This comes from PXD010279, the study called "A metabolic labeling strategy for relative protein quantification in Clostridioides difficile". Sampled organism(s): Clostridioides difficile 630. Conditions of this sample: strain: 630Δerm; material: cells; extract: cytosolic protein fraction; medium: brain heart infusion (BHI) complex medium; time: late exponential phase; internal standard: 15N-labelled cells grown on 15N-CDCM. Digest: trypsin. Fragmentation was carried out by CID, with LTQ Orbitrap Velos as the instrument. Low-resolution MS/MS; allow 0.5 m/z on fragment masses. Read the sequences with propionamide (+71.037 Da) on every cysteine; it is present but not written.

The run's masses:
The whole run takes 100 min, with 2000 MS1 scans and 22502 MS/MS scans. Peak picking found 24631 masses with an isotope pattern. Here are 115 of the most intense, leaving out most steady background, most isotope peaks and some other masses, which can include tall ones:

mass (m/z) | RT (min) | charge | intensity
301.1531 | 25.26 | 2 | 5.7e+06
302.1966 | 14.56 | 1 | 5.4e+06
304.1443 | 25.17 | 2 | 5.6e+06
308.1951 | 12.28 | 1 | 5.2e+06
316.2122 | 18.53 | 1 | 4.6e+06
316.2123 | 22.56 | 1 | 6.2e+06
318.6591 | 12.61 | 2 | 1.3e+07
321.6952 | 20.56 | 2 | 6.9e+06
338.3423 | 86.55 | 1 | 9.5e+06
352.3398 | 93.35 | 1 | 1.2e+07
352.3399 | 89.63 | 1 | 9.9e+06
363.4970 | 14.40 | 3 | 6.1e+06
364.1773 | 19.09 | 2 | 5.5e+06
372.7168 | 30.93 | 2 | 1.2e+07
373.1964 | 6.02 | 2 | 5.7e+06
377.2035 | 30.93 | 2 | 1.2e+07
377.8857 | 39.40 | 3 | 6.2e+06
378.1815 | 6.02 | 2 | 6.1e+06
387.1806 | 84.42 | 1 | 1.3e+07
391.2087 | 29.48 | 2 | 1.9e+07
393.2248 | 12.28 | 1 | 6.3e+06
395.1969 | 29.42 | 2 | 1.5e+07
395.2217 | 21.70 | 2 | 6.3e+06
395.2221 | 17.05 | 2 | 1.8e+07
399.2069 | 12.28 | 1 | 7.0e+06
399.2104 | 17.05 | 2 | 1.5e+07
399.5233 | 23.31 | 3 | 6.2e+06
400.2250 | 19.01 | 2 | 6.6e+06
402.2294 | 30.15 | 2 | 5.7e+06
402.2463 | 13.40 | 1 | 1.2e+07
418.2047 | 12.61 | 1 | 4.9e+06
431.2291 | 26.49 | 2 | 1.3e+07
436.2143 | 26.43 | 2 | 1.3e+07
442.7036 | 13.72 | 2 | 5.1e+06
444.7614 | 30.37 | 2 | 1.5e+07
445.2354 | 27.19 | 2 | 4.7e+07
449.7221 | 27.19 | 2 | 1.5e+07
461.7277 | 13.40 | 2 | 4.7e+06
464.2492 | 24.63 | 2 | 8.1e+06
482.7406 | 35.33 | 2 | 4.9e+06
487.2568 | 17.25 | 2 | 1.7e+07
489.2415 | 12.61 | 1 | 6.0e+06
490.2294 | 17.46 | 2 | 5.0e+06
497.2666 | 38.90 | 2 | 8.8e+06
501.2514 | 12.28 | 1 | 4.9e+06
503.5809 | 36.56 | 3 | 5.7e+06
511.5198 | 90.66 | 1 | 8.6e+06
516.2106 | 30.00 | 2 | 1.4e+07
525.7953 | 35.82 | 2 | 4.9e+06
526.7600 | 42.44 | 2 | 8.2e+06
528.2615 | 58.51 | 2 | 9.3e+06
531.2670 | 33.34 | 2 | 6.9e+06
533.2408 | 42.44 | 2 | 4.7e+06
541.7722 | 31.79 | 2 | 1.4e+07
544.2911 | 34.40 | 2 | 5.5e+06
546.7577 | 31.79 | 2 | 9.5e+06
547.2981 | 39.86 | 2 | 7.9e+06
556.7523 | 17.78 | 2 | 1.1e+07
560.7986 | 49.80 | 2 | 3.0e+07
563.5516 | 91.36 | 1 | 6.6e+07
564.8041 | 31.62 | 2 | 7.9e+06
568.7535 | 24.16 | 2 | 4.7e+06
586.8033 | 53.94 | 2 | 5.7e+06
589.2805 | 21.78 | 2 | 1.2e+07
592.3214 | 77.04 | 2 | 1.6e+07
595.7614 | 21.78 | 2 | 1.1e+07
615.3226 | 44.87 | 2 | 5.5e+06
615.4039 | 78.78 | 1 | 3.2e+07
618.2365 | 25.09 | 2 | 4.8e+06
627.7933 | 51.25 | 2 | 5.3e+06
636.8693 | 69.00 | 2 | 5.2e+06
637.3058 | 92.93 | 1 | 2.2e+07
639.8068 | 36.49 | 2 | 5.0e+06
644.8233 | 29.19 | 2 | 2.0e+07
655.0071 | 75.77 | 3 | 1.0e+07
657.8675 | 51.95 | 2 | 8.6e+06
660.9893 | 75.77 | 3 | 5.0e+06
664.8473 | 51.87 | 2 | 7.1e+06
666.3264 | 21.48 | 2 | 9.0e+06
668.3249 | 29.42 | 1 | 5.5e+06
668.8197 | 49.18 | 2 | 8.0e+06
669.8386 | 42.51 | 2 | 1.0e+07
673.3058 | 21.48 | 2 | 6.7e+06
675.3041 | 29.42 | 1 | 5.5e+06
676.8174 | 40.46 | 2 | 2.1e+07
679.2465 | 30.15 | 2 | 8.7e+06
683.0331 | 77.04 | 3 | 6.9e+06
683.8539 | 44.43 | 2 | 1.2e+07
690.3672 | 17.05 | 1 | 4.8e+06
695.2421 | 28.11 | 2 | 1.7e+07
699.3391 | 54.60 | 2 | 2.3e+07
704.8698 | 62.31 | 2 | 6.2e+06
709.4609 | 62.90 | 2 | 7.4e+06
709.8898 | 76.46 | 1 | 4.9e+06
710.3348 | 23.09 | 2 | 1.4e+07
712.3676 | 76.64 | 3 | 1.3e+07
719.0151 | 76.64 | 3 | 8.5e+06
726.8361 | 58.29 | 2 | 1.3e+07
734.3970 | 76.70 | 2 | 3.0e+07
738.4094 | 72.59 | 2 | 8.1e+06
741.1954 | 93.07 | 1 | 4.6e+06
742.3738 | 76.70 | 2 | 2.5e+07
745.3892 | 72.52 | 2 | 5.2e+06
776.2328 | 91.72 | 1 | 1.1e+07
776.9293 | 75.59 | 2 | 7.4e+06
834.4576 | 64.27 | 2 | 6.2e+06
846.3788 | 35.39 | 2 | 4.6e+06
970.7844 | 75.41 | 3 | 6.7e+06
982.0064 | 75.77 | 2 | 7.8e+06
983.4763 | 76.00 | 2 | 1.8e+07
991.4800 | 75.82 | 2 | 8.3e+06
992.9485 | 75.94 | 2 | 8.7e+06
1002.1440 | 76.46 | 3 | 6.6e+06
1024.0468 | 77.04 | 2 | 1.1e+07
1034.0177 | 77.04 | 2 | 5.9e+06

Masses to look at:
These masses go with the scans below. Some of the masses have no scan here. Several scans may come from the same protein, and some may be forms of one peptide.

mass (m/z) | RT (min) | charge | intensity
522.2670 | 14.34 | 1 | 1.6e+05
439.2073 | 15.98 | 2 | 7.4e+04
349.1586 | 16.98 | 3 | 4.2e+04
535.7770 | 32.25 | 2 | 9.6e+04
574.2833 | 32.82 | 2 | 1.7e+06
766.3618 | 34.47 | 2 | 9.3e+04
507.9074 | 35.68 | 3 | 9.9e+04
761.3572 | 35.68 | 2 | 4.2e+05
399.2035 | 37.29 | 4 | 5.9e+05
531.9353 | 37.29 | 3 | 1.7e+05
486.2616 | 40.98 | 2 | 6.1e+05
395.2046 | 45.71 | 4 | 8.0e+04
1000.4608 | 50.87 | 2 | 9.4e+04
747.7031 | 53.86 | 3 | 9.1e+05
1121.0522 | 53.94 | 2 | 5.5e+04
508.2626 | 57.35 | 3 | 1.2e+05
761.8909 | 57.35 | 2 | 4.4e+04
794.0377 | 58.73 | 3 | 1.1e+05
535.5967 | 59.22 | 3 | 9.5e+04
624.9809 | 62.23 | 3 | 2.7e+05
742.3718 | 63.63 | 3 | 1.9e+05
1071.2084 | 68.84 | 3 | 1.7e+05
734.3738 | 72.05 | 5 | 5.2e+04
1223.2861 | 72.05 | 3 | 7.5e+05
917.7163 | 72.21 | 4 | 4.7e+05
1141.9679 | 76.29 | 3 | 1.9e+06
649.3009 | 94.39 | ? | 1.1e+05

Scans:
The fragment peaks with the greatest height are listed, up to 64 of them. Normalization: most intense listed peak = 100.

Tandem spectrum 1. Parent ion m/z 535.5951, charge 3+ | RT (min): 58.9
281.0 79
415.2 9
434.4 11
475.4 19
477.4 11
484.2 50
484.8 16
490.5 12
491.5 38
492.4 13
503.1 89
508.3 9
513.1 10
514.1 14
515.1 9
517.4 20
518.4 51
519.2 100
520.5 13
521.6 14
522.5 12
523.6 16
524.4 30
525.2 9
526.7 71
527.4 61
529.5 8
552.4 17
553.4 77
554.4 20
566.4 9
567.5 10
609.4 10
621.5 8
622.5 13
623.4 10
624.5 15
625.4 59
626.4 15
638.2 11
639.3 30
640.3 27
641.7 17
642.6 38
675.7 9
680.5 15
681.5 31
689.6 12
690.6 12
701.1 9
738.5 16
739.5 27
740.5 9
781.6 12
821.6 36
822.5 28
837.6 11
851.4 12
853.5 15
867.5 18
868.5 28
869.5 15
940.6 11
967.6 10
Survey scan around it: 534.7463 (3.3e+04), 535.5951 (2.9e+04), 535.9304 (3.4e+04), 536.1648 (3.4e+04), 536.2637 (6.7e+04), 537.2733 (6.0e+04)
Peak annotations: 490.5 -> y8++ | 867.5 -> b8 | 434.4 -> b8++ | 519.2 -> b10++ +AV | 738.5 -> y6 or y13-H2O++
Leading candidate: [-17.0265]-QGVTEQLKAVDM[+15.9949]MR
Conf.: very low, 35%
Also possible: [-17.0265]-QGVTEQLKAVDMM[+15.9949]R - very low, 30%
Positional isomers that this scan does not fully resolve.

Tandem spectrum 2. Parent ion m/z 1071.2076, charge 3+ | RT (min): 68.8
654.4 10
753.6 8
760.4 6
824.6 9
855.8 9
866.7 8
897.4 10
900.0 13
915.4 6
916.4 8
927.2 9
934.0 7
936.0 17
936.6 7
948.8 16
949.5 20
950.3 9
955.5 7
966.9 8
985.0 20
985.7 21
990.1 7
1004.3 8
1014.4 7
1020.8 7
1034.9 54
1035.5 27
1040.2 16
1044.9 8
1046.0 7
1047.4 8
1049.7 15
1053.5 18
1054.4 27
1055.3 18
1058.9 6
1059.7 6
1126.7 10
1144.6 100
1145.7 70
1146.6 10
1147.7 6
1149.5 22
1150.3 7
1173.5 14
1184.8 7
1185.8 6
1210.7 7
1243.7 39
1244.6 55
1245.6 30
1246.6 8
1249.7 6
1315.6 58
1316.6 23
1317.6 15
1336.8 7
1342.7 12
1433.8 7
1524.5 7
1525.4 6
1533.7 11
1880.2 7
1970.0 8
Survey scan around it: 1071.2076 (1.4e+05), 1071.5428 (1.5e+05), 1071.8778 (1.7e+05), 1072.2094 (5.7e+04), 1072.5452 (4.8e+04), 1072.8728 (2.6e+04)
Peak annotations: 760.4 -> y8 | 1144.6 -> y12 | 1243.7 -> y13 +V | 1342.7 -> y14 +V | 949.5 -> y20++ | 1149.5 -> y24++ | 915.4 -> b8 | 1173.5 -> b10 +EE | 1244.6 -> b11 +A | 1315.6 -> b12 +A | 900.0 -> b17++ | 1034.9 -> b20++ +AVV | 1126.7 -> y12-H2O | 897.4 -> b8-H2O | 1524.5 -> b31-H2O++ | 985.0 -> b19++ or y21++ | 1145.7 -> y12 iso1 | 1245.6 -> b11 iso1 | 1316.6 -> b12 iso1
Leading candidate: EEVVEETVEEAAPVSEAAVVPVSTGVAGETVK
Conf.: fairly high, 90%
Also possible: -

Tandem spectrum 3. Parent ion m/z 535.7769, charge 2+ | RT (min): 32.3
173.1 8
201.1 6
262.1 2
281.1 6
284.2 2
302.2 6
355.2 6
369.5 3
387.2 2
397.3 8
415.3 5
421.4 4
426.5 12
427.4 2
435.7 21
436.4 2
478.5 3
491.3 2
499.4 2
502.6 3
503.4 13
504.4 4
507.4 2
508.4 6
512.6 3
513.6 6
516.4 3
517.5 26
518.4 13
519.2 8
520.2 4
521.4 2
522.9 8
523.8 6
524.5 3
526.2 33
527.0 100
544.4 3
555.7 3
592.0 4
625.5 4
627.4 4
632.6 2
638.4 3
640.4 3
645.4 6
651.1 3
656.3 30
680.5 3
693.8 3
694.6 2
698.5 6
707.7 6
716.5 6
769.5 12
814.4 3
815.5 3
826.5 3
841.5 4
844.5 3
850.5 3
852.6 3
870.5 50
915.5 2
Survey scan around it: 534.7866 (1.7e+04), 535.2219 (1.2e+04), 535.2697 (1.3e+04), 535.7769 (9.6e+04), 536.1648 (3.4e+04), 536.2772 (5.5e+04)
Peak annotations: 355.2 -> y3 +QAH | 426.5 -> y4 +A | 656.3 -> y6 +ET | 769.5 -> y7 +L | 870.5 -> y8 +T | 435.7 -> y8++ | 302.2 -> b3 +SIT | 415.3 -> b4 +L | 544.4 -> b5 +E | 645.4 -> b6 +T | 716.5 -> b7 +A | 844.5 -> b8 +Q | 915.5 -> b9 +A | 638.4 -> y6-H2O | 284.2 -> b3-H2O | 397.3 -> b4-H2O | 627.4 -> b6-H2O | 698.5 -> b7-H2O | 826.5 -> b8-H2O | 173.1 -> a2 | 527.0 -> precursor-H2O++ | 427.4 -> y4 iso1
Leading candidate: SITLETAQAH
Conf.: high, 99%
Also possible: -

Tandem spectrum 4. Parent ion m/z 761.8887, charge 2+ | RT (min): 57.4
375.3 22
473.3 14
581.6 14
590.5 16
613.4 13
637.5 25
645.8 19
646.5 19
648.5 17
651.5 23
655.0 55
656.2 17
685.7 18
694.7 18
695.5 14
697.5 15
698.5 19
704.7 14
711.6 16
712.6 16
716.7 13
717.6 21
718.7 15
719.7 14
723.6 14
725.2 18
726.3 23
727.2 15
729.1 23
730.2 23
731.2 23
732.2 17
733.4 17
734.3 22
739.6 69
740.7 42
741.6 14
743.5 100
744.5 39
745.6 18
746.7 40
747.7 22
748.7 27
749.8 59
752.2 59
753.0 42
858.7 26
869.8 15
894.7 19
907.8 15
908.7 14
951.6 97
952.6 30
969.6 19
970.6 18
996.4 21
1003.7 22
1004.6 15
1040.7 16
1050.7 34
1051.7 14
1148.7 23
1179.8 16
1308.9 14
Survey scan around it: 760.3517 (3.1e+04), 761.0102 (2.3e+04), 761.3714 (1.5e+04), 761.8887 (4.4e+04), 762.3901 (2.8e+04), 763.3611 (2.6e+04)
Peak annotations: 375.3 -> y3 +VTR | 637.5 -> y5 +FD | 894.7 -> y7 +KE | 951.6 -> y8 +G | 1050.7 -> y9 +V | 1179.8 -> y10 +E | 590.5 -> y10++ | 1308.9 -> y11 +E | 655.0 -> y11++ | 711.6 -> y12++ +L | 473.3 -> b4 | 1148.7 -> b10 | 952.6 -> y8 iso1 | 1051.7 -> y9 iso1
Leading candidate: TLEEVGKEFDVTR
Conf.: high, 99%
Also possible: -

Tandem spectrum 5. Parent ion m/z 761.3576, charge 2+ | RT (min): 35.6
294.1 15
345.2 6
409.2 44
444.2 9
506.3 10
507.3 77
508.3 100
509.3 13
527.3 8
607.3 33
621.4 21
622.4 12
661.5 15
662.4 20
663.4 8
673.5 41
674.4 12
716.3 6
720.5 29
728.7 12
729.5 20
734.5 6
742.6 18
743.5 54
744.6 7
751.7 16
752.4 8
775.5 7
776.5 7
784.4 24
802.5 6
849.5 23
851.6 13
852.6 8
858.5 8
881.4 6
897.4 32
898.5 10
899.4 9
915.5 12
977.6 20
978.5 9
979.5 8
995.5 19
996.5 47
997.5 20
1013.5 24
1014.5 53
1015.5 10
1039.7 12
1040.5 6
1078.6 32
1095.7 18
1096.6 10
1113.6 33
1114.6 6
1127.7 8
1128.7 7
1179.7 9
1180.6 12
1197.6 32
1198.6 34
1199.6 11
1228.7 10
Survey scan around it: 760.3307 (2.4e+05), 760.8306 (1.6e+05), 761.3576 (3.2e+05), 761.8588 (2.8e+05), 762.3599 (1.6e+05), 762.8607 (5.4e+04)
Peak annotations: 294.1 -> y2 +M[+15.9949]K | 409.2 -> y3 +D | 508.3 -> y4 +V | 607.3 -> y5 +V | 720.5 -> y6 +L | 849.5 -> y7 +E | 977.6 -> y8 +Q | 1078.6 -> y9 +T | 661.5 -> y11++ +NE | 444.2 -> b4 | 802.5 -> b7 +TQE | 915.5 -> b8 +L | 1014.5 -> b9 +V | 1113.6 -> b10 +V | 1228.7 -> b11 +D | 527.3 -> b5-H2O | 784.4 -> b7-H2O | 897.4 -> b8-H2O | 996.5 -> b9-H2O | 1095.7 -> b10-H2O | 752.4 -> precursor-H2O++ | 509.3 -> y4 iso1 | 898.5 -> b8-H2O iso1 | 978.5 -> y8 iso1 | 1015.5 -> b9 iso1 | 1114.6 -> b10 iso1
Leading candidate: EANETQELVVDM[+15.9949]K
Conf.: high, 99%
Also possible: -

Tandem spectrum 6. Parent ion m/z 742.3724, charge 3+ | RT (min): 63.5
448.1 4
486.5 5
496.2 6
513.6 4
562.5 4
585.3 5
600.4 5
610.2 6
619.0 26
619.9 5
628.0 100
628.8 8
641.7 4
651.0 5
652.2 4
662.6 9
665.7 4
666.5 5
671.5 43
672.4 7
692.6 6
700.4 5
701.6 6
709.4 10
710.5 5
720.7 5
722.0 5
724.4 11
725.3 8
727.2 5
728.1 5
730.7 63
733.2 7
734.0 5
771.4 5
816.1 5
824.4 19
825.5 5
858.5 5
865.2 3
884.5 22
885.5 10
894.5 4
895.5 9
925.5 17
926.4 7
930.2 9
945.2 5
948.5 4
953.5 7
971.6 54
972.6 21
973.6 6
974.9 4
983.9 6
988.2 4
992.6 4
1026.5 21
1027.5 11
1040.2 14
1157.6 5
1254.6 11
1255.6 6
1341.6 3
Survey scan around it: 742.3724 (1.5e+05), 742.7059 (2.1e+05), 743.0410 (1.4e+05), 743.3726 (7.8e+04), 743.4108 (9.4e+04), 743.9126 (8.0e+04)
Peak annotations: 496.2 -> y4 | 709.4 -> y6 +NV | 824.4 -> y7 +D | 925.5 -> y8 +T | 1026.5 -> y9 +T | 1157.6 -> y10 +M | 1254.6 -> y11 +P | 628.0 -> y11++ | 1341.6 -> y12 +S | 671.5 -> y12++ | 992.6 -> y18++ | 585.3 -> b5 | 700.4 -> b6 +D | 771.4 -> b7 +A | 884.5 -> b8 +L | 971.6 -> b9 +S | 600.4 -> b11++ +PM | 651.0 -> b12++ +T | 701.6 -> b13++ +T | 816.1 -> b15++ +DN | 930.2 -> b17++ +VE | 1040.2 -> b19++ +GY | 619.0 -> y11-H2O++ | 953.5 -> b9-H2O | 710.5 -> y6 iso1 | 825.5 -> y7 iso1 | 885.5 -> b8 iso1 | 926.4 -> y8 iso1 | 972.6 -> b9 iso1 | 1027.5 -> y9 iso1 | 1255.6 -> y11 iso1
Leading candidate: LKETLDALSPMTTDNVEGYK
Conf.: high, 99%
Also possible: -

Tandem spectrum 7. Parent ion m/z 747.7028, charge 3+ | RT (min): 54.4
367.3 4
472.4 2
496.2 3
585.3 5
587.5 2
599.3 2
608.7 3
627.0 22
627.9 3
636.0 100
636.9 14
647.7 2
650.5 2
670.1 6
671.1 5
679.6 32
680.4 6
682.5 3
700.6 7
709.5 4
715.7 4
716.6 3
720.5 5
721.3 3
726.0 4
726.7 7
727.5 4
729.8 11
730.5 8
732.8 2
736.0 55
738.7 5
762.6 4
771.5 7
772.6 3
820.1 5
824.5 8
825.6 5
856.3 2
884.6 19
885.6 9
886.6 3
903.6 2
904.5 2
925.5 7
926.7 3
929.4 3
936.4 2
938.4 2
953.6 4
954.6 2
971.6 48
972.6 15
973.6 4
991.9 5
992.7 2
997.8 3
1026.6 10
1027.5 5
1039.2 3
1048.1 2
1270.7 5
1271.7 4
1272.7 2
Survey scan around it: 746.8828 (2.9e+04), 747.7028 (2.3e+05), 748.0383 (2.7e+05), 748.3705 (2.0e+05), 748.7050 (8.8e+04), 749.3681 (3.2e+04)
Against scan 6, the neutral mass is about 15.99 Da heavier. The peaks in common include scan 6's b8, b9, y4, y7, y8 and y9. Shifted by that mass, divided by the ion's charge: scan 6's b19++ to 1048.1, y11 to 1270.7, y11++ to 636.0, y12++ to 679.6.
Peak annotations: 367.3 -> y3 +GYK | 496.2 -> y4 +E | 824.5 -> y7 +DNV | 925.5 -> y8 +T | 1026.6 -> y9 +T | 587.5 -> y10++ +M[+15.9949] | 1270.7 -> y11 +P | 636.0 -> y11++ | 679.6 -> y12++ +S | 736.0 -> y13++ +L | 472.4 -> b4 | 884.6 -> b8 | 971.6 -> b9 +S | 1048.1 -> b19++ | 627.0 -> y11-H2O++ | 682.5 -> b6-H2O | 953.6 -> b9-H2O | 825.6 -> y7 iso1 | 926.7 -> y8 iso1 | 972.6 -> b9 iso1 | 1027.5 -> y9 iso1 | 1271.7 -> y11 iso1
Leading candidate: LKETLDALSPM[+15.9949]TTDNVEGYK
Conf.: high, 99%
Also possible: -

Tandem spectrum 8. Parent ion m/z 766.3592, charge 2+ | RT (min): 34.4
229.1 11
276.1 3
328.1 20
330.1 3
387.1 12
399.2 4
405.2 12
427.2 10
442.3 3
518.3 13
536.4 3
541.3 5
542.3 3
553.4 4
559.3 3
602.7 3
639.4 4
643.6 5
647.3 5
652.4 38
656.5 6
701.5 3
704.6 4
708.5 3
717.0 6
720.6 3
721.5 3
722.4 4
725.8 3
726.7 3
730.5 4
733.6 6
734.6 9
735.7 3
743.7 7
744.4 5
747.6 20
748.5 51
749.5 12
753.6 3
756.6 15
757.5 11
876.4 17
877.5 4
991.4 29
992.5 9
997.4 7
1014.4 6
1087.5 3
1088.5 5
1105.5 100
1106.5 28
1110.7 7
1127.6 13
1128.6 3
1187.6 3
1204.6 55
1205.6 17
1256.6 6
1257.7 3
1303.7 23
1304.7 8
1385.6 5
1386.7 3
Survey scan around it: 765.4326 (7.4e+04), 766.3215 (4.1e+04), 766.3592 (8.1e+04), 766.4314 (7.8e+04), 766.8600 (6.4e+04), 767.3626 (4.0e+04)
Peak annotations: 276.1 -> y2 +EK | 405.2 -> y3 +E | 518.3 -> y4 +I | 647.3 -> y5 +E | 876.4 -> y7 +DN | 991.4 -> y8 +D | 1105.5 -> y9 +N | 553.4 -> y9++ | 1204.6 -> y10 +V | 602.7 -> y10++ | 1303.7 -> y11 +V | 652.4 -> y11++ | 717.0 -> y12++ +E | 229.1 -> b2 +VE | 328.1 -> b3 +V | 427.2 -> b4 +V | 541.3 -> b5 +N | 656.5 -> b6 +D | 1014.4 -> b9 +DNE | 1127.6 -> b10 +I | 1256.6 -> b11 +E | 1385.6 -> b12 +E | 387.1 -> y3-H2O | 1087.5 -> y9-H2O | 1088.5 -> y9-NH3 | 1187.6 -> y10-NH3 | 639.4 -> b6-NH3 | 997.4 -> b9-NH3 | 1110.7 -> b10-NH3 | 399.2 -> a4 | 877.5 -> y7 iso1 | 992.5 -> y8 iso1 | 1106.5 -> y9 iso1 | 1128.6 -> b10 iso1 | 1205.6 -> y10 iso1 | 1257.7 -> b11 iso1 | 1304.7 -> y11 iso1 | 1386.7 -> b12 iso1
Leading candidate: VEVVNDDNEIEEK
Conf.: high, 99%
Also possible: -

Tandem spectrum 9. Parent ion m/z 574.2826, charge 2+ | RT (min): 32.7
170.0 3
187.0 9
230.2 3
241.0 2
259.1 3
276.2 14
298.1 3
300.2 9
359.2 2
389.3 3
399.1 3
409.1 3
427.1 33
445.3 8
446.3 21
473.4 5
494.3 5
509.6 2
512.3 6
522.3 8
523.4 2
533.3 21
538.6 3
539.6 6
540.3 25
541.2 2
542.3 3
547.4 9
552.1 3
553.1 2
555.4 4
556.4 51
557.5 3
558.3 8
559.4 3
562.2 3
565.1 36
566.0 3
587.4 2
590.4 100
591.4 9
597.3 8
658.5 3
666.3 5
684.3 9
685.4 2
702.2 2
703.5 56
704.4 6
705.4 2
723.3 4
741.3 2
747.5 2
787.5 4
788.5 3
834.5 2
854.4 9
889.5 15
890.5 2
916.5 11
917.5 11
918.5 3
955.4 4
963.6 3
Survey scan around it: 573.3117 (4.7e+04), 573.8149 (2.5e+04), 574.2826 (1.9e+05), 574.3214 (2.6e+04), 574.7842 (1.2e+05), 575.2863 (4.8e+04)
Peak annotations: 276.2 -> y2 +TR | 389.3 -> y3 +I | 446.3 -> y4 +G | 533.3 -> y5 +S | 590.4 -> y6 +G | 703.5 -> y7 +L | 889.5 -> y9 +GE | 259.1 -> b2 +EE | 558.3 -> b5 +GEL | 702.2 -> b7 +GS | 241.0 -> b2-H2O | 298.1 -> b3-H2O | 427.1 -> b4-H2O | 540.3 -> b5-H2O | 597.3 -> b6-H2O | 684.3 -> b7-H2O | 741.3 -> b8-H2O | 854.4 -> b9-H2O | 955.4 -> b10-H2O | 445.3 -> b4 or y9++ | 565.1 -> precursor-H2O++ | 541.2 -> b5-H2O iso1 | 559.4 -> b5 iso1 | 591.4 -> y6 iso1 | 704.4 -> y7 iso1 | 890.5 -> y9 iso1
Leading candidate: EEGELGSGITR
Conf.: high, 99%
Also possible: -

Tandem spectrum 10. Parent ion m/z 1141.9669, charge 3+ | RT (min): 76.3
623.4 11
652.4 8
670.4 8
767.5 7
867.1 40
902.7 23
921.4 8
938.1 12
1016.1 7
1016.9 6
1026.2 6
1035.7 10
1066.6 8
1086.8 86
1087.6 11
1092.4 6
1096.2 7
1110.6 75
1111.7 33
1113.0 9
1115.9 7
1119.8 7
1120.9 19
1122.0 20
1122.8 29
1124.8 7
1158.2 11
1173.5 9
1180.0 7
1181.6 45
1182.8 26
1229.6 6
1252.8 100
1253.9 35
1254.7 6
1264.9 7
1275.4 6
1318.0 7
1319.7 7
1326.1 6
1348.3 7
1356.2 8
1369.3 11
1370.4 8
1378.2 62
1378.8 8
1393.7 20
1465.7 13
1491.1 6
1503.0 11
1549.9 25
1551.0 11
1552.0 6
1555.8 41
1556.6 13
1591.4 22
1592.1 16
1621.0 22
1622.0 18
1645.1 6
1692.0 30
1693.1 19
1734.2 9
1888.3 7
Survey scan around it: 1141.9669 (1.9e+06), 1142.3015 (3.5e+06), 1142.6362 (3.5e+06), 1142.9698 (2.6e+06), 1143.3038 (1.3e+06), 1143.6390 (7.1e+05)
Peak annotations: 1110.6 -> y12 | 1181.6 -> y13 +A | 1252.8 -> y14 +A | 867.1 -> y19++ | 902.7 -> y20++ +A | 938.1 -> y21++ +A | 1016.1 -> y23++ +GV | 1115.9 -> y25++ +QA | 1378.2 -> y31++ | 670.4 -> b6 | 767.5 -> b7 +P | 1066.6 -> b10 +LSV | 1393.7 -> b14 | 1549.9 -> b16 +GV | 1621.0 -> b17 +A | 1692.0 -> b18 +A | 1888.3 -> b20 +PV | 1086.8 -> b23++ +ANV | 1122.0 -> b24++ +A | 1591.4 -> b35++ | 652.4 -> b6-H2O | 1555.8 -> y34++ or b34++ | 1111.7 -> y12 iso1 | 1182.8 -> y13 iso1 | 1253.9 -> y14 iso1 | 1551.0 -> b16 iso1 | 1622.0 -> b17 iso1 | 1693.1 -> b18 iso1
Leading candidate: NISLEIPLSVAGQAGVAAPVANVAAPVASAAAEVAPK
Conf.: fairly high, 90%
Also possible: -

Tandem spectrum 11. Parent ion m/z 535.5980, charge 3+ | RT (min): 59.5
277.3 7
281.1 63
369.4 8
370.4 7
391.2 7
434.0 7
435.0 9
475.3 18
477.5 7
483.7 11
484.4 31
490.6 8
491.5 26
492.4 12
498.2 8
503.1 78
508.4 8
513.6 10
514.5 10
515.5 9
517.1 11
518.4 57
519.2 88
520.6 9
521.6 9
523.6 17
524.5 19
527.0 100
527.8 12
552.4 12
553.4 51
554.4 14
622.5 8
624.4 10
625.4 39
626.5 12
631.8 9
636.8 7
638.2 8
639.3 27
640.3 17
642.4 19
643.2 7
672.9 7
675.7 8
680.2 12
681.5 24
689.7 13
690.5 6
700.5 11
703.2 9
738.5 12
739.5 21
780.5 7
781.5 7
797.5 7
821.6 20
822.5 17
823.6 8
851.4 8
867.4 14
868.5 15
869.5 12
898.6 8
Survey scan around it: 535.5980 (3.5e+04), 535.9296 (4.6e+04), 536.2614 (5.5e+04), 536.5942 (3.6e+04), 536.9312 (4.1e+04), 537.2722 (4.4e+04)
Peak annotations: 490.6 -> y8++ | 498.2 -> b5 | 739.5 -> b7 +QL | 867.4 -> b8 +K | 519.2 -> b10++ +AV | 642.4 -> b12++ +DM | 738.5 -> y6 or y13-H2O++
Leading candidate: [-17.0265]-QGVTEQLKAVDMM[+15.9949]R
Conf.: low, 55%
Also possible: [-17.0265]-QGVTEQLKAVDM[+15.9949]MR - very low, 35%
Positional isomers that this scan does not fully resolve.

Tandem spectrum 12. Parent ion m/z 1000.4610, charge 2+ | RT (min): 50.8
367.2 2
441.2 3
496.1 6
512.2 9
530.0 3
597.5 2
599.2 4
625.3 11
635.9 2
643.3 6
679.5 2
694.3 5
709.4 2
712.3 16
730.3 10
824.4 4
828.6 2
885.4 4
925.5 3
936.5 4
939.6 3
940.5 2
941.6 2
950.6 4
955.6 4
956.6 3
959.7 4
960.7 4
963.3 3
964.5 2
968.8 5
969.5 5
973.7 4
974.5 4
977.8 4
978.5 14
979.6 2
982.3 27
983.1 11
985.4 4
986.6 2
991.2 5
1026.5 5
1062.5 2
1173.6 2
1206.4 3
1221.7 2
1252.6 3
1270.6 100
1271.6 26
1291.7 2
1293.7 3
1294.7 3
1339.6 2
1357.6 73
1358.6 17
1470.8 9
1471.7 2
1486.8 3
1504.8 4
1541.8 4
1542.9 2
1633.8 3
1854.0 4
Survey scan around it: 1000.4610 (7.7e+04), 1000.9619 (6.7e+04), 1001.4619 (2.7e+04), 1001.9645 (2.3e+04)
Compared with scan 7, the neutral mass is about 241.18 Da lighter. Shared peaks include that scan's y3, y4, y7, y8, y9, y11, y11++ and y12++. Shifted by that mass: scan 7's b8 to 643.3 (b6 here), b9 to 730.3 (b7 here).
Peak annotations: 367.2 -> y3 +GYK | 496.1 -> y4 +E | 709.4 -> y6 +NV | 824.4 -> y7 +D | 925.5 -> y8 +T | 1026.5 -> y9 +T | 1173.6 -> y10 +M[+15.9949] | 1270.6 -> y11 +P | 635.9 -> y11++ | 1357.6 -> y12 +S | 679.5 -> y12++ | 1470.8 -> y13 +L | 1541.8 -> y14 +A | 885.4 -> y16++ +LD | 643.3 -> b6 | 730.3 -> b7 +S | 974.5 -> b9 +PM[+15.9949] | 1291.7 -> b12 +TTD | 1504.8 -> b14 +NV | 1633.8 -> b15 +E | 1252.6 -> y11-H2O | 1339.6 -> y12-H2O | 441.2 -> b4-H2O | 512.2 -> b5-H2O | 625.3 -> b6-H2O | 712.3 -> b7-H2O | 1486.8 -> b14-H2O | 1271.6 -> y11 iso1 | 1358.6 -> y12 iso1 | 1471.7 -> y13 iso1 | 1542.9 -> y14 iso1
Leading candidate: ETLDALSPM[+15.9949]TTDNVEGYK
Conf.: high, 99%
Also possible: -

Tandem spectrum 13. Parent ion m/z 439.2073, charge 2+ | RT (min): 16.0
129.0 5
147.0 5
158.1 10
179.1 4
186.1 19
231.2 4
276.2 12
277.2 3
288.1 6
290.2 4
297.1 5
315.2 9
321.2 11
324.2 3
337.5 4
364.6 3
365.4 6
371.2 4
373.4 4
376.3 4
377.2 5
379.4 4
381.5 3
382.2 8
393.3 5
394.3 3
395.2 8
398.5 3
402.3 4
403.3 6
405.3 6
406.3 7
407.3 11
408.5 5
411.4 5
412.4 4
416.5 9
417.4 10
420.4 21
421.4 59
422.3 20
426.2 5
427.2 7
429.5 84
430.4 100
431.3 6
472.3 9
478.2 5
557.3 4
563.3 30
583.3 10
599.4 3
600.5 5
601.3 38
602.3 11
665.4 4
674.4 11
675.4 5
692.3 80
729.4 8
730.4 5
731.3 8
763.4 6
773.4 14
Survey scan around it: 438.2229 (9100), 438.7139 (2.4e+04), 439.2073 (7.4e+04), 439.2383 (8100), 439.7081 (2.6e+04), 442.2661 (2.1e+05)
Peak annotations: 321.2 -> y2 +CK | 563.3 -> y4 +EI | 692.3 -> y5 +E | 763.4 -> y6 +A | 382.2 -> y6++ | 186.1 -> b2 +NA | 315.2 -> b3 +E | 557.3 -> b5 +EI | 731.3 -> b6 +C | 674.4 -> y5-H2O | 297.1 -> b3-H2O | 426.2 -> b4-H2O | 427.2 -> b4-NH3 | 158.1 -> a2 | 430.4 -> precursor-H2O++
Leading candidate: NAEEICK
Conf.: high, 98%
Also possible: -

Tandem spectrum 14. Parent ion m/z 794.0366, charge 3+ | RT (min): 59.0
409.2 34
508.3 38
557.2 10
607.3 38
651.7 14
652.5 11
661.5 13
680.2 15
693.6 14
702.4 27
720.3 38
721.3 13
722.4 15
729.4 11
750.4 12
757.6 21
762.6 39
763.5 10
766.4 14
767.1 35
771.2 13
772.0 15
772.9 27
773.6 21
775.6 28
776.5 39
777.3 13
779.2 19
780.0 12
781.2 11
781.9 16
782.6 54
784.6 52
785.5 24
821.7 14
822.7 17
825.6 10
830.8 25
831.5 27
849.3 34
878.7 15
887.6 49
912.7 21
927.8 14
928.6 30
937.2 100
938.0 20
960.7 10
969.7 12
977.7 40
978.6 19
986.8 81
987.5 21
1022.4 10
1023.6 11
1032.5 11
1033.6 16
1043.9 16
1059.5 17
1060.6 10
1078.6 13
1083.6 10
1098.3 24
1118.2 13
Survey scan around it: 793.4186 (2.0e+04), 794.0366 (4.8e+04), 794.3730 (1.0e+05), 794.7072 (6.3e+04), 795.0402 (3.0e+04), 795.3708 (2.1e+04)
Compared with scan 5, the neutral mass is about 858.39 Da heavier. The peaks in common include that scan's y3, y4, y5, y6, y7, y9 and y11++.
Peak annotations: 409.2 -> y3 +DM[+15.9949]K | 508.3 -> y4 +V | 607.3 -> y5 +V | 720.3 -> y6 +L | 849.3 -> y7 +E | 1078.6 -> y9 +TQ | 661.5 -> y11++ +NE | 825.6 -> y14++ +KEA | 912.7 -> y15++ +C | 1033.6 -> y17++ +EI | 1098.3 -> y18++ +E | 557.2 -> b5 | 1059.5 -> b9 | 766.4 -> b13++ | 830.8 -> b14++ +E | 887.6 -> b15++ +L | 937.2 -> b16++ +V | 986.8 -> b17++ +V | 702.4 -> b12++ or y6-H2O | 977.7 -> y8 or b17-H2O++ | 721.3 -> y6 iso1 | 1060.6 -> b9 iso1
Leading candidate: NAEEICKEANETQELVVDM[+15.9949]K
Conf.: high, 99%
Also possible: -

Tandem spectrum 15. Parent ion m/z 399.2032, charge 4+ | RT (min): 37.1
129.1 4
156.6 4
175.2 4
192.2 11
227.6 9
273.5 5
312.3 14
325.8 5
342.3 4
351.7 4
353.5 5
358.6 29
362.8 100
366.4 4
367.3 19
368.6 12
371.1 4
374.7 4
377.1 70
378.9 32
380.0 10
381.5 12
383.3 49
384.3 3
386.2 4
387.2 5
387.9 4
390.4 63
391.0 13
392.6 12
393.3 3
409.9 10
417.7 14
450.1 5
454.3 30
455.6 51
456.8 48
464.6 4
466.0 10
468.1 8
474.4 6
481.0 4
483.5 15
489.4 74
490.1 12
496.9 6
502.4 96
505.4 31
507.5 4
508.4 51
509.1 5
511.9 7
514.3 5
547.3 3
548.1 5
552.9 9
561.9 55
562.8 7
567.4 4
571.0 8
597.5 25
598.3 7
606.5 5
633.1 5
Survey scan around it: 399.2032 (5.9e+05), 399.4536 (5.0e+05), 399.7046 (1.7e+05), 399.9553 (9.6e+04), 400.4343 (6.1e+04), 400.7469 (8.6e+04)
Peak annotations: 175.2 -> y1 +R | 312.3 -> y2 +H | 383.3 -> y3 +A | 192.2 -> y3++ | 454.3 -> y4 +A | 227.6 -> y4++ | 567.4 -> y5 +L | 409.9 -> y8++ +PGP | 368.6 -> y10+++ +ER | 417.7 -> y11+++ +M[+15.9949] | 455.6 -> y12+++ +N | 489.4 -> y13+++ +T | 508.4 -> y14+++ +G | 129.1 -> b2 +AG | 466.0 -> b9++ | 514.3 -> b10++ +P | 597.5 -> b12-H2O++ | 384.3 -> y3 iso1
Leading candidate: AGTNM[+15.9949]ERPGPLAAHR
Conf.: high, 98%
Also possible: -

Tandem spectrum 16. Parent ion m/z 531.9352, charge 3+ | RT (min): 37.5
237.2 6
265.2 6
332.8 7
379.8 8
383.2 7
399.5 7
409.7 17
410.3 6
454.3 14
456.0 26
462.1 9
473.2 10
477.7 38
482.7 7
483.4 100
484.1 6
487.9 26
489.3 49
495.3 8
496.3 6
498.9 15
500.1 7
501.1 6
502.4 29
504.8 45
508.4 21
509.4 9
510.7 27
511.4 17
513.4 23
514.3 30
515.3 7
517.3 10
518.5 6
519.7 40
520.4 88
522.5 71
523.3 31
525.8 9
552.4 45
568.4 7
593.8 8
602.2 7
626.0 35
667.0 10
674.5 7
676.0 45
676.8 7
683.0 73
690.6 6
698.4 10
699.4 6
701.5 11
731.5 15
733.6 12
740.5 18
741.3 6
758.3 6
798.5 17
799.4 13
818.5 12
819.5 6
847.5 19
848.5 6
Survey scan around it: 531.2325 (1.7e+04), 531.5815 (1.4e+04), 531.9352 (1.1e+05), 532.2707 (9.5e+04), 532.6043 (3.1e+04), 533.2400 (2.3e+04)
The same neutral mass as scan 15, in a different charge state and at about the same time. The peaks in common include scan 15's b10++, y3, y4, y8++, y13+++ and y14+++.
Peak annotations: 383.2 -> y3 +AHR | 454.3 -> y4 +A | 332.8 -> y6++ +PL | 818.5 -> y8 +PG | 409.7 -> y8++ | 487.9 -> y9++ +R | 552.4 -> y10++ +E | 626.0 -> y11++ +M[+15.9949] | 683.0 -> y12++ +N | 733.6 -> y13++ +T | 489.3 -> y13+++ | 508.4 -> y14+++ +G | 514.3 -> b10++ | 473.2 -> b5-H2O | 602.2 -> b6-H2O | 758.3 -> b7-H2O | 379.8 -> b7-H2O++ | 701.5 -> b14-H2O++ | 819.5 -> y8 iso1
Leading candidate: AGTNM[+15.9949]ERPGPLAAHR
Conf.: high, 99%
Also possible: -

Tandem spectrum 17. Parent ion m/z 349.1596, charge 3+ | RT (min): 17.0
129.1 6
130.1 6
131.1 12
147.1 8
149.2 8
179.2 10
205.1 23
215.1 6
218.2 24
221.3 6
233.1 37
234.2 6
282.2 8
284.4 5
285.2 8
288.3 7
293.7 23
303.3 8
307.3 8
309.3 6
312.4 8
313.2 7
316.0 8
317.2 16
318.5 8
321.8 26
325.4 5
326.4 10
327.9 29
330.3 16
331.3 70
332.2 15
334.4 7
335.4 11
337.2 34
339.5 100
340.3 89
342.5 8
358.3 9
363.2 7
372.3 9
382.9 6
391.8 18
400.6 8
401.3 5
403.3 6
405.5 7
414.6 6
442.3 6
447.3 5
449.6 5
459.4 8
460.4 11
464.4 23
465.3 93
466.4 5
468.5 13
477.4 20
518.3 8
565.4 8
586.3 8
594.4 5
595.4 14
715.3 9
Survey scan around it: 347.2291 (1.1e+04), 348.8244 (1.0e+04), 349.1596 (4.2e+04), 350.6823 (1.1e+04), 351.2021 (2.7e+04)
Peak annotations: 147.1 -> y1 +K | 218.2 -> y2 +A | 331.3 -> y3 +I | 460.4 -> y4 +E | 288.3 -> y5++ +D | 285.2 -> b2 +M[+15.9949]H | 586.3 -> b5 +EGD | 293.7 -> b5++ | 715.3 -> b6 +E | 358.3 -> b6++ | 129.1 -> y1-H2O
Leading candidate: M[+15.9949]HEGDEIAK
Conf.: fairly high, 95%
Also possible: -

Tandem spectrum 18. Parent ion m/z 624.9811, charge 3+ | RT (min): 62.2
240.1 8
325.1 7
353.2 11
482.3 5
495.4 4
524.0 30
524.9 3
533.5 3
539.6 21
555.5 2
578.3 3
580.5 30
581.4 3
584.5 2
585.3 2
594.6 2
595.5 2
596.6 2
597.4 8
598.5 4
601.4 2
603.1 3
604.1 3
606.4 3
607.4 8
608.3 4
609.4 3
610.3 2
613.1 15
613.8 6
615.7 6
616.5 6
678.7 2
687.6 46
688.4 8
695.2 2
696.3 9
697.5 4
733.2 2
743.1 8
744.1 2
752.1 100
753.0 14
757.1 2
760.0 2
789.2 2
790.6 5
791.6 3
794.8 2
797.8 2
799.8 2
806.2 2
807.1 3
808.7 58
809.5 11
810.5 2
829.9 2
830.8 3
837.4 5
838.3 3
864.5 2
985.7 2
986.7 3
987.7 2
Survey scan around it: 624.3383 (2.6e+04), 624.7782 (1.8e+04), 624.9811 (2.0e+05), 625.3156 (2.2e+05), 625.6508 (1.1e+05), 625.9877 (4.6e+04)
Peak annotations: 495.4 -> y8++ | 524.0 -> y9++ +G | 580.5 -> y10++ +L | 687.6 -> y12++ +DV | 752.1 -> y13++ +E | 808.7 -> y14++ +I | 539.6 -> y14+++ | 743.1 -> y13-H2O++ | 240.1 -> b2-H2O | 353.2 -> b3-H2O | 482.3 -> b4-H2O | 696.3 -> b6-H2O | 697.5 -> b6-H2O iso1
Leading candidate: EQIEDVLGSLNDREQK
Conf.: high, 99%
Also possible: -

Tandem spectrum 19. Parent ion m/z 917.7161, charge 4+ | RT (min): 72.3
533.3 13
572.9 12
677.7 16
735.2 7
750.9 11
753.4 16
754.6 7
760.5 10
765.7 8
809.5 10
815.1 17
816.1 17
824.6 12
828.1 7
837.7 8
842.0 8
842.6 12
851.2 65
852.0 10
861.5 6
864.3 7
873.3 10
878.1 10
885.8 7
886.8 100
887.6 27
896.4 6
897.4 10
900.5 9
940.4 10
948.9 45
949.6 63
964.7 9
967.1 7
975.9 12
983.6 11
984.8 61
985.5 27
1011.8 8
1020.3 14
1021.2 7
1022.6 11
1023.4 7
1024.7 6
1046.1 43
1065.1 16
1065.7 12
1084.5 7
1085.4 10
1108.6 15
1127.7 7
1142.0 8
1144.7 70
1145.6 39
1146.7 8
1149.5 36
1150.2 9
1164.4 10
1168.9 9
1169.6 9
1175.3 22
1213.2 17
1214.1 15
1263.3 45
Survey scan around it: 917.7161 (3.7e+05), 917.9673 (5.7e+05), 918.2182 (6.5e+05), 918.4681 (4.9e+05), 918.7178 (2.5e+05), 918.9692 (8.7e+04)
Compared with scan 2, the neutral mass is about 456.23 Da heavier. Recurring here: that scan's y8, y12 and y24++.
Peak annotations: 533.3 -> y5 | 760.5 -> y8 +GVA | 861.5 -> y9 +T | 1144.7 -> y12 +PVS | 572.9 -> y12++ | 900.5 -> y19++ | 948.9 -> y20++ +P | 1020.3 -> y22++ +AA | 1084.5 -> y23++ +E | 1149.5 -> y24++ +E | 750.9 -> b14++ | 886.8 -> b17++ +EAA | 1213.2 -> b24++ | 1127.7 -> y12-NH3 | 896.4 -> b9-NH3 | 851.2 -> y18++ or b16++ | 984.8 -> y21++ or b19++ | 1145.6 -> y12 iso1
Leading candidate: AGEAKEEVVEETVEEAAPVSEAAVVPVSTGVAGETVK
Conf.: fairly high, 90%
Also possible: -

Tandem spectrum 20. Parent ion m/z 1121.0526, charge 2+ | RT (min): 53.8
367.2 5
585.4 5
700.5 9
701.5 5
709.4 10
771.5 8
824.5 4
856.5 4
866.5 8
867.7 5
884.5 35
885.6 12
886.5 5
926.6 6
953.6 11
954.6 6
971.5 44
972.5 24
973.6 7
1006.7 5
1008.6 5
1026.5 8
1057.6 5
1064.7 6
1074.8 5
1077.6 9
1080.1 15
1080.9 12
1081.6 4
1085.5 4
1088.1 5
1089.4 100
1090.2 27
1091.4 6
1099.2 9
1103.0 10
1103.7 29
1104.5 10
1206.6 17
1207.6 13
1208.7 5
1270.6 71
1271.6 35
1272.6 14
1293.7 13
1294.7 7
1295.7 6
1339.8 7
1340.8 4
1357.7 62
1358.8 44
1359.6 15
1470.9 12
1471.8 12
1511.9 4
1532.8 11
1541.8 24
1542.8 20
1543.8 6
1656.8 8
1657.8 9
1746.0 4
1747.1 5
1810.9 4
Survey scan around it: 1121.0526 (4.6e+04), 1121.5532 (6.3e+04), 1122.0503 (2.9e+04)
Same neutral mass as scan 7, in a different charge state. Shared peaks include that scan's b8, b9, y3, y7, y9 and y11.
Peak annotations: 367.2 -> y3 +GYK | 709.4 -> y6 +NVE | 824.5 -> y7 +D | 1026.5 -> y9 +TT | 1270.6 -> y11 +PM[+15.9949] | 1357.7 -> y12 +S | 1470.9 -> y13 +L | 1541.8 -> y14 +A | 1656.8 -> y15 +D | 1064.7 -> y19++ | 585.4 -> b5 | 700.5 -> b6 +D | 884.5 -> b8 +AL | 971.5 -> b9 +S | 1532.8 -> b14 | 1746.0 -> b16 +NV | 1008.6 -> y9-H2O | 866.5 -> b8-H2O | 953.6 -> b9-H2O | 856.5 -> a8 | 701.5 -> b6 iso1 | 972.5 -> b9 iso1 | 1271.6 -> y11 iso1 | 1358.8 -> y12 iso1 | 1471.8 -> y13 iso1 | 1542.8 -> y14 iso1 | 1657.8 -> y15 iso1 | 1747.1 -> b16 iso1
Leading candidate: LKETLDALSPM[+15.9949]TTDNVEGYK
Conf.: high, 99%
Also possible: -

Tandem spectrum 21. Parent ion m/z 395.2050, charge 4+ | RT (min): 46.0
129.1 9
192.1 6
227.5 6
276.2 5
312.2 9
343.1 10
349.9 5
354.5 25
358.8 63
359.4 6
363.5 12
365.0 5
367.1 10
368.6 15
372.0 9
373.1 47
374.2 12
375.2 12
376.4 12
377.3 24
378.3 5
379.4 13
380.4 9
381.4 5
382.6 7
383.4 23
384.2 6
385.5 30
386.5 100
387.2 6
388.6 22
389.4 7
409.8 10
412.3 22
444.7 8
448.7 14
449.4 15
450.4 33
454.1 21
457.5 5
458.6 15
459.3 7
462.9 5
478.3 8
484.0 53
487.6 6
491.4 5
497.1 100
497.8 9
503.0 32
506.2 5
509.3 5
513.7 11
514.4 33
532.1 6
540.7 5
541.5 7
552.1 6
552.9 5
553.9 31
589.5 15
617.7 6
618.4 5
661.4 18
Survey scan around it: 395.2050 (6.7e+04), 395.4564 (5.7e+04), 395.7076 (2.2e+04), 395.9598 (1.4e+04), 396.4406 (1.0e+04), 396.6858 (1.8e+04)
Against scan 15, the neutral mass is about 15.99 Da lighter. Shared peaks include scan 15's b2, y2, y3, y4 and y8++. Shifted by that mass, divided by the ion's charge: that scan's b10++ to 506.2, y12+++ to 450.4, y13+++ to 484.0, y14+++ to 503.0.
Peak annotations: 312.2 -> y2 +HR | 383.4 -> y3 +A | 454.1 -> y4 +A | 409.8 -> y8++ | 450.4 -> y12+++ | 484.0 -> y13+++ +T | 503.0 -> y14+++ +G | 129.1 -> b2 +AG | 506.2 -> b10++ | 553.9 -> b11-H2O++ | 589.5 -> b12-H2O++ | 384.2 -> y3 iso1
Leading candidate: AGTNMERPGPLAAHR
Conf.: high, 99%
Also possible: -

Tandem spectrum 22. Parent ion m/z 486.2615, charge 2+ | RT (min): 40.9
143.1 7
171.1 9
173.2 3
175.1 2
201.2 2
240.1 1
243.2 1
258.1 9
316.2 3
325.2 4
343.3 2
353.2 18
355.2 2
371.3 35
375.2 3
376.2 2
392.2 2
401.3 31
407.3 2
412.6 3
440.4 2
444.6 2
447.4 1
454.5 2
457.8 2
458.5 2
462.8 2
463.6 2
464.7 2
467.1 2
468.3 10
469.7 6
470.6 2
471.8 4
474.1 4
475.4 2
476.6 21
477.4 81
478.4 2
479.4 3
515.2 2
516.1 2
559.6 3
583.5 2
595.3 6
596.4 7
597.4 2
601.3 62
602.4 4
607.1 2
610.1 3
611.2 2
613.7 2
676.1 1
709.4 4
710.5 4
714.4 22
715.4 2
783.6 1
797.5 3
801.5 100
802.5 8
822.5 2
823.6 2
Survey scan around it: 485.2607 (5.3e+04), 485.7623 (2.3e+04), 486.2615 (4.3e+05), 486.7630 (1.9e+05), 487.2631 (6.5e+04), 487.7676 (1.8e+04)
Peak annotations: 175.1 -> y1 +R | 601.3 -> y5 | 714.4 -> y6 +I | 801.5 -> y7 +S | 401.3 -> y7++ | 171.1 -> b2 +GI | 258.1 -> b3 +S | 797.5 -> b8 | 143.1 -> a2 | 343.3 -> a4 | 353.2 -> b4-H2O or y3-H2O | 371.3 -> y3 or b4 | 468.3 -> b5-H2O or y4-H2O | 477.4 -> precursor-H2O++ | 602.4 -> y5 iso1 | 715.4 -> y6 iso1 | 802.5 -> y7 iso1
Leading candidate: GISIDDPVR
Conf.: high, 99%
Also possible: -

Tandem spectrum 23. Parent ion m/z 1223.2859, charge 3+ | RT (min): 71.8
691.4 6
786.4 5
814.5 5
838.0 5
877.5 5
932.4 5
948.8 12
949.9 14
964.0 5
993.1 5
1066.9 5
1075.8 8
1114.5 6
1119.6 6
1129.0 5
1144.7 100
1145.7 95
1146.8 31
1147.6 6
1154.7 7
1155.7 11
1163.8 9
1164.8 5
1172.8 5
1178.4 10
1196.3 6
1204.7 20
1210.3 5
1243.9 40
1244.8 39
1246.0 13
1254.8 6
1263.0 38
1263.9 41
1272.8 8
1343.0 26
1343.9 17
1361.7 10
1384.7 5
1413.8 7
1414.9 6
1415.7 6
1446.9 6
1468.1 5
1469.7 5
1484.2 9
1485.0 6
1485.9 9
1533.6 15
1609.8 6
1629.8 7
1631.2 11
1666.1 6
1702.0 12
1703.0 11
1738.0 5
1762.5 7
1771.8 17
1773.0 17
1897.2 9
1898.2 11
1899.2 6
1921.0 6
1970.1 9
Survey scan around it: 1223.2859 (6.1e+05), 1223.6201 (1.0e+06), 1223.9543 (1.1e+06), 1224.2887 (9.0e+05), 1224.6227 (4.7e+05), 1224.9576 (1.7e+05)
Relative to scan 2, this peptide measures about 456.23 Da heavier. The peaks in common include that scan's y12, y13 and y14. Moved by the same mass, divided by the ion's charge: that scan's b10 to 1629.8 (b15 here), b12 to 1771.8 (b17 here), b20++ to 1263.0 (b25++ here).
Peak annotations: 948.8 -> y10 | 1144.7 -> y12 +PV | 1243.9 -> y13 +V | 1343.0 -> y14 +V | 1413.8 -> y15 +A | 1897.2 -> y20 | 814.5 -> b8 | 1272.8 -> b12 | 1629.8 -> b15 +VEE | 1771.8 -> b17 +AA | 1163.8 -> b23++ | 1263.0 -> b25++ +VV | 1075.8 -> y23-H2O++ | 1254.8 -> b12-H2O | 1244.8 -> y13 iso1 | 1343.9 -> y14 iso1 | 1414.9 -> y15 iso1 | 1773.0 -> b17 iso1 | 1898.2 -> y20 iso1
Leading candidate: AGEAKEEVVEETVEEAAPVSEAAVVPVSTGVAGETVK
Conf.: fairly high, 90%
Also possible: -

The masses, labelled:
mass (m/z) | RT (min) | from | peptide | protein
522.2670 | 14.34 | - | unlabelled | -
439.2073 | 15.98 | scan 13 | NAEEICK | prdA
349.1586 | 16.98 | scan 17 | M[+15.9949]HEGDEIAK | sigA1
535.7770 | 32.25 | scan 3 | SITLETAQAH | prdA
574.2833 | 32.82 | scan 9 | EEGELGSGITR | prdA
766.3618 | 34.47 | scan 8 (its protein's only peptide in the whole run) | VEVVNDDNEIEEK | Uncharacterized protein (Q185D8) (rests on one peptide)
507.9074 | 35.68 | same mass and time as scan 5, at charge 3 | EANETQELVVDM[+15.9949]K | prdA
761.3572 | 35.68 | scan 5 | EANETQELVVDM[+15.9949]K | prdA
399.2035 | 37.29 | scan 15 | AGTNM[+15.9949]ERPGPLAAHR | prdA
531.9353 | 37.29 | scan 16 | AGTNM[+15.9949]ERPGPLAAHR | prdA
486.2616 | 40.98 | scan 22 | GISIDDPVR | sigA1
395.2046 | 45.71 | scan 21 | AGTNMERPGPLAAHR | prdA
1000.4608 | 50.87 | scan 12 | ETLDALSPM[+15.9949]TTDNVEGYK | prdA
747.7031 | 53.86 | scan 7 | LKETLDALSPM[+15.9949]TTDNVEGYK | prdA
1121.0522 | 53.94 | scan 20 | LKETLDALSPM[+15.9949]TTDNVEGYK | prdA
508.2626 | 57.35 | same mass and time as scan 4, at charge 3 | TLEEVGKEFDVTR | sigA1
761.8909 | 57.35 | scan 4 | TLEEVGKEFDVTR | sigA1
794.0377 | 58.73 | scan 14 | NAEEICKEANETQELVVDM[+15.9949]K | prdA
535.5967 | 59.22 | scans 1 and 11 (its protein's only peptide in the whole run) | [-17.0265]-QGVTEQLKAVDMM[+15.9949]R (site uncertain) | tnpV (rests on one peptide)
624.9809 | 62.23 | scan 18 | EQIEDVLGSLNDREQK | sigA1
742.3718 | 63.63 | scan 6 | LKETLDALSPMTTDNVEGYK | prdA
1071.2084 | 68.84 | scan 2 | EEVVEETVEEAAPVSEAAVVPVSTGVAGETVK | prdA
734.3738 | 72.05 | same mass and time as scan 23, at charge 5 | AGEAKEEVVEETVEEAAPVSEAAVVPVSTGVAGETVK | prdA
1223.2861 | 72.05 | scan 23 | AGEAKEEVVEETVEEAAPVSEAAVVPVSTGVAGETVK | prdA
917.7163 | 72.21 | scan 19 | AGEAKEEVVEETVEEAAPVSEAAVVPVSTGVAGETVK | prdA
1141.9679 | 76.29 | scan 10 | NISLEIPLSVAGQAGVAAPVANVAAPVASAAAEVAPK | prdA
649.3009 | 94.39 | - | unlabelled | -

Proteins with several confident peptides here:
- Scans 2, 3, 5, 6, 7, 9, 10, 12, 13, 14, 15, 16, 19, 20, 21 and 23: 11 peptides of D-proline reductase proprotein prdA (prdA, Q17ZY9). These scans cover residues 2-11, 65-121, 129-165, 202-221, 247-257 and 313-327 of its 626 residues.
- Scans 4, 17, 18 and 22: 4 peptides of RNA polymerase sigma factor SigA (sigA1, Q18BX5). These scans cover residues 114-122, 146-154, 320-335 and 350-362 of its 390 residues.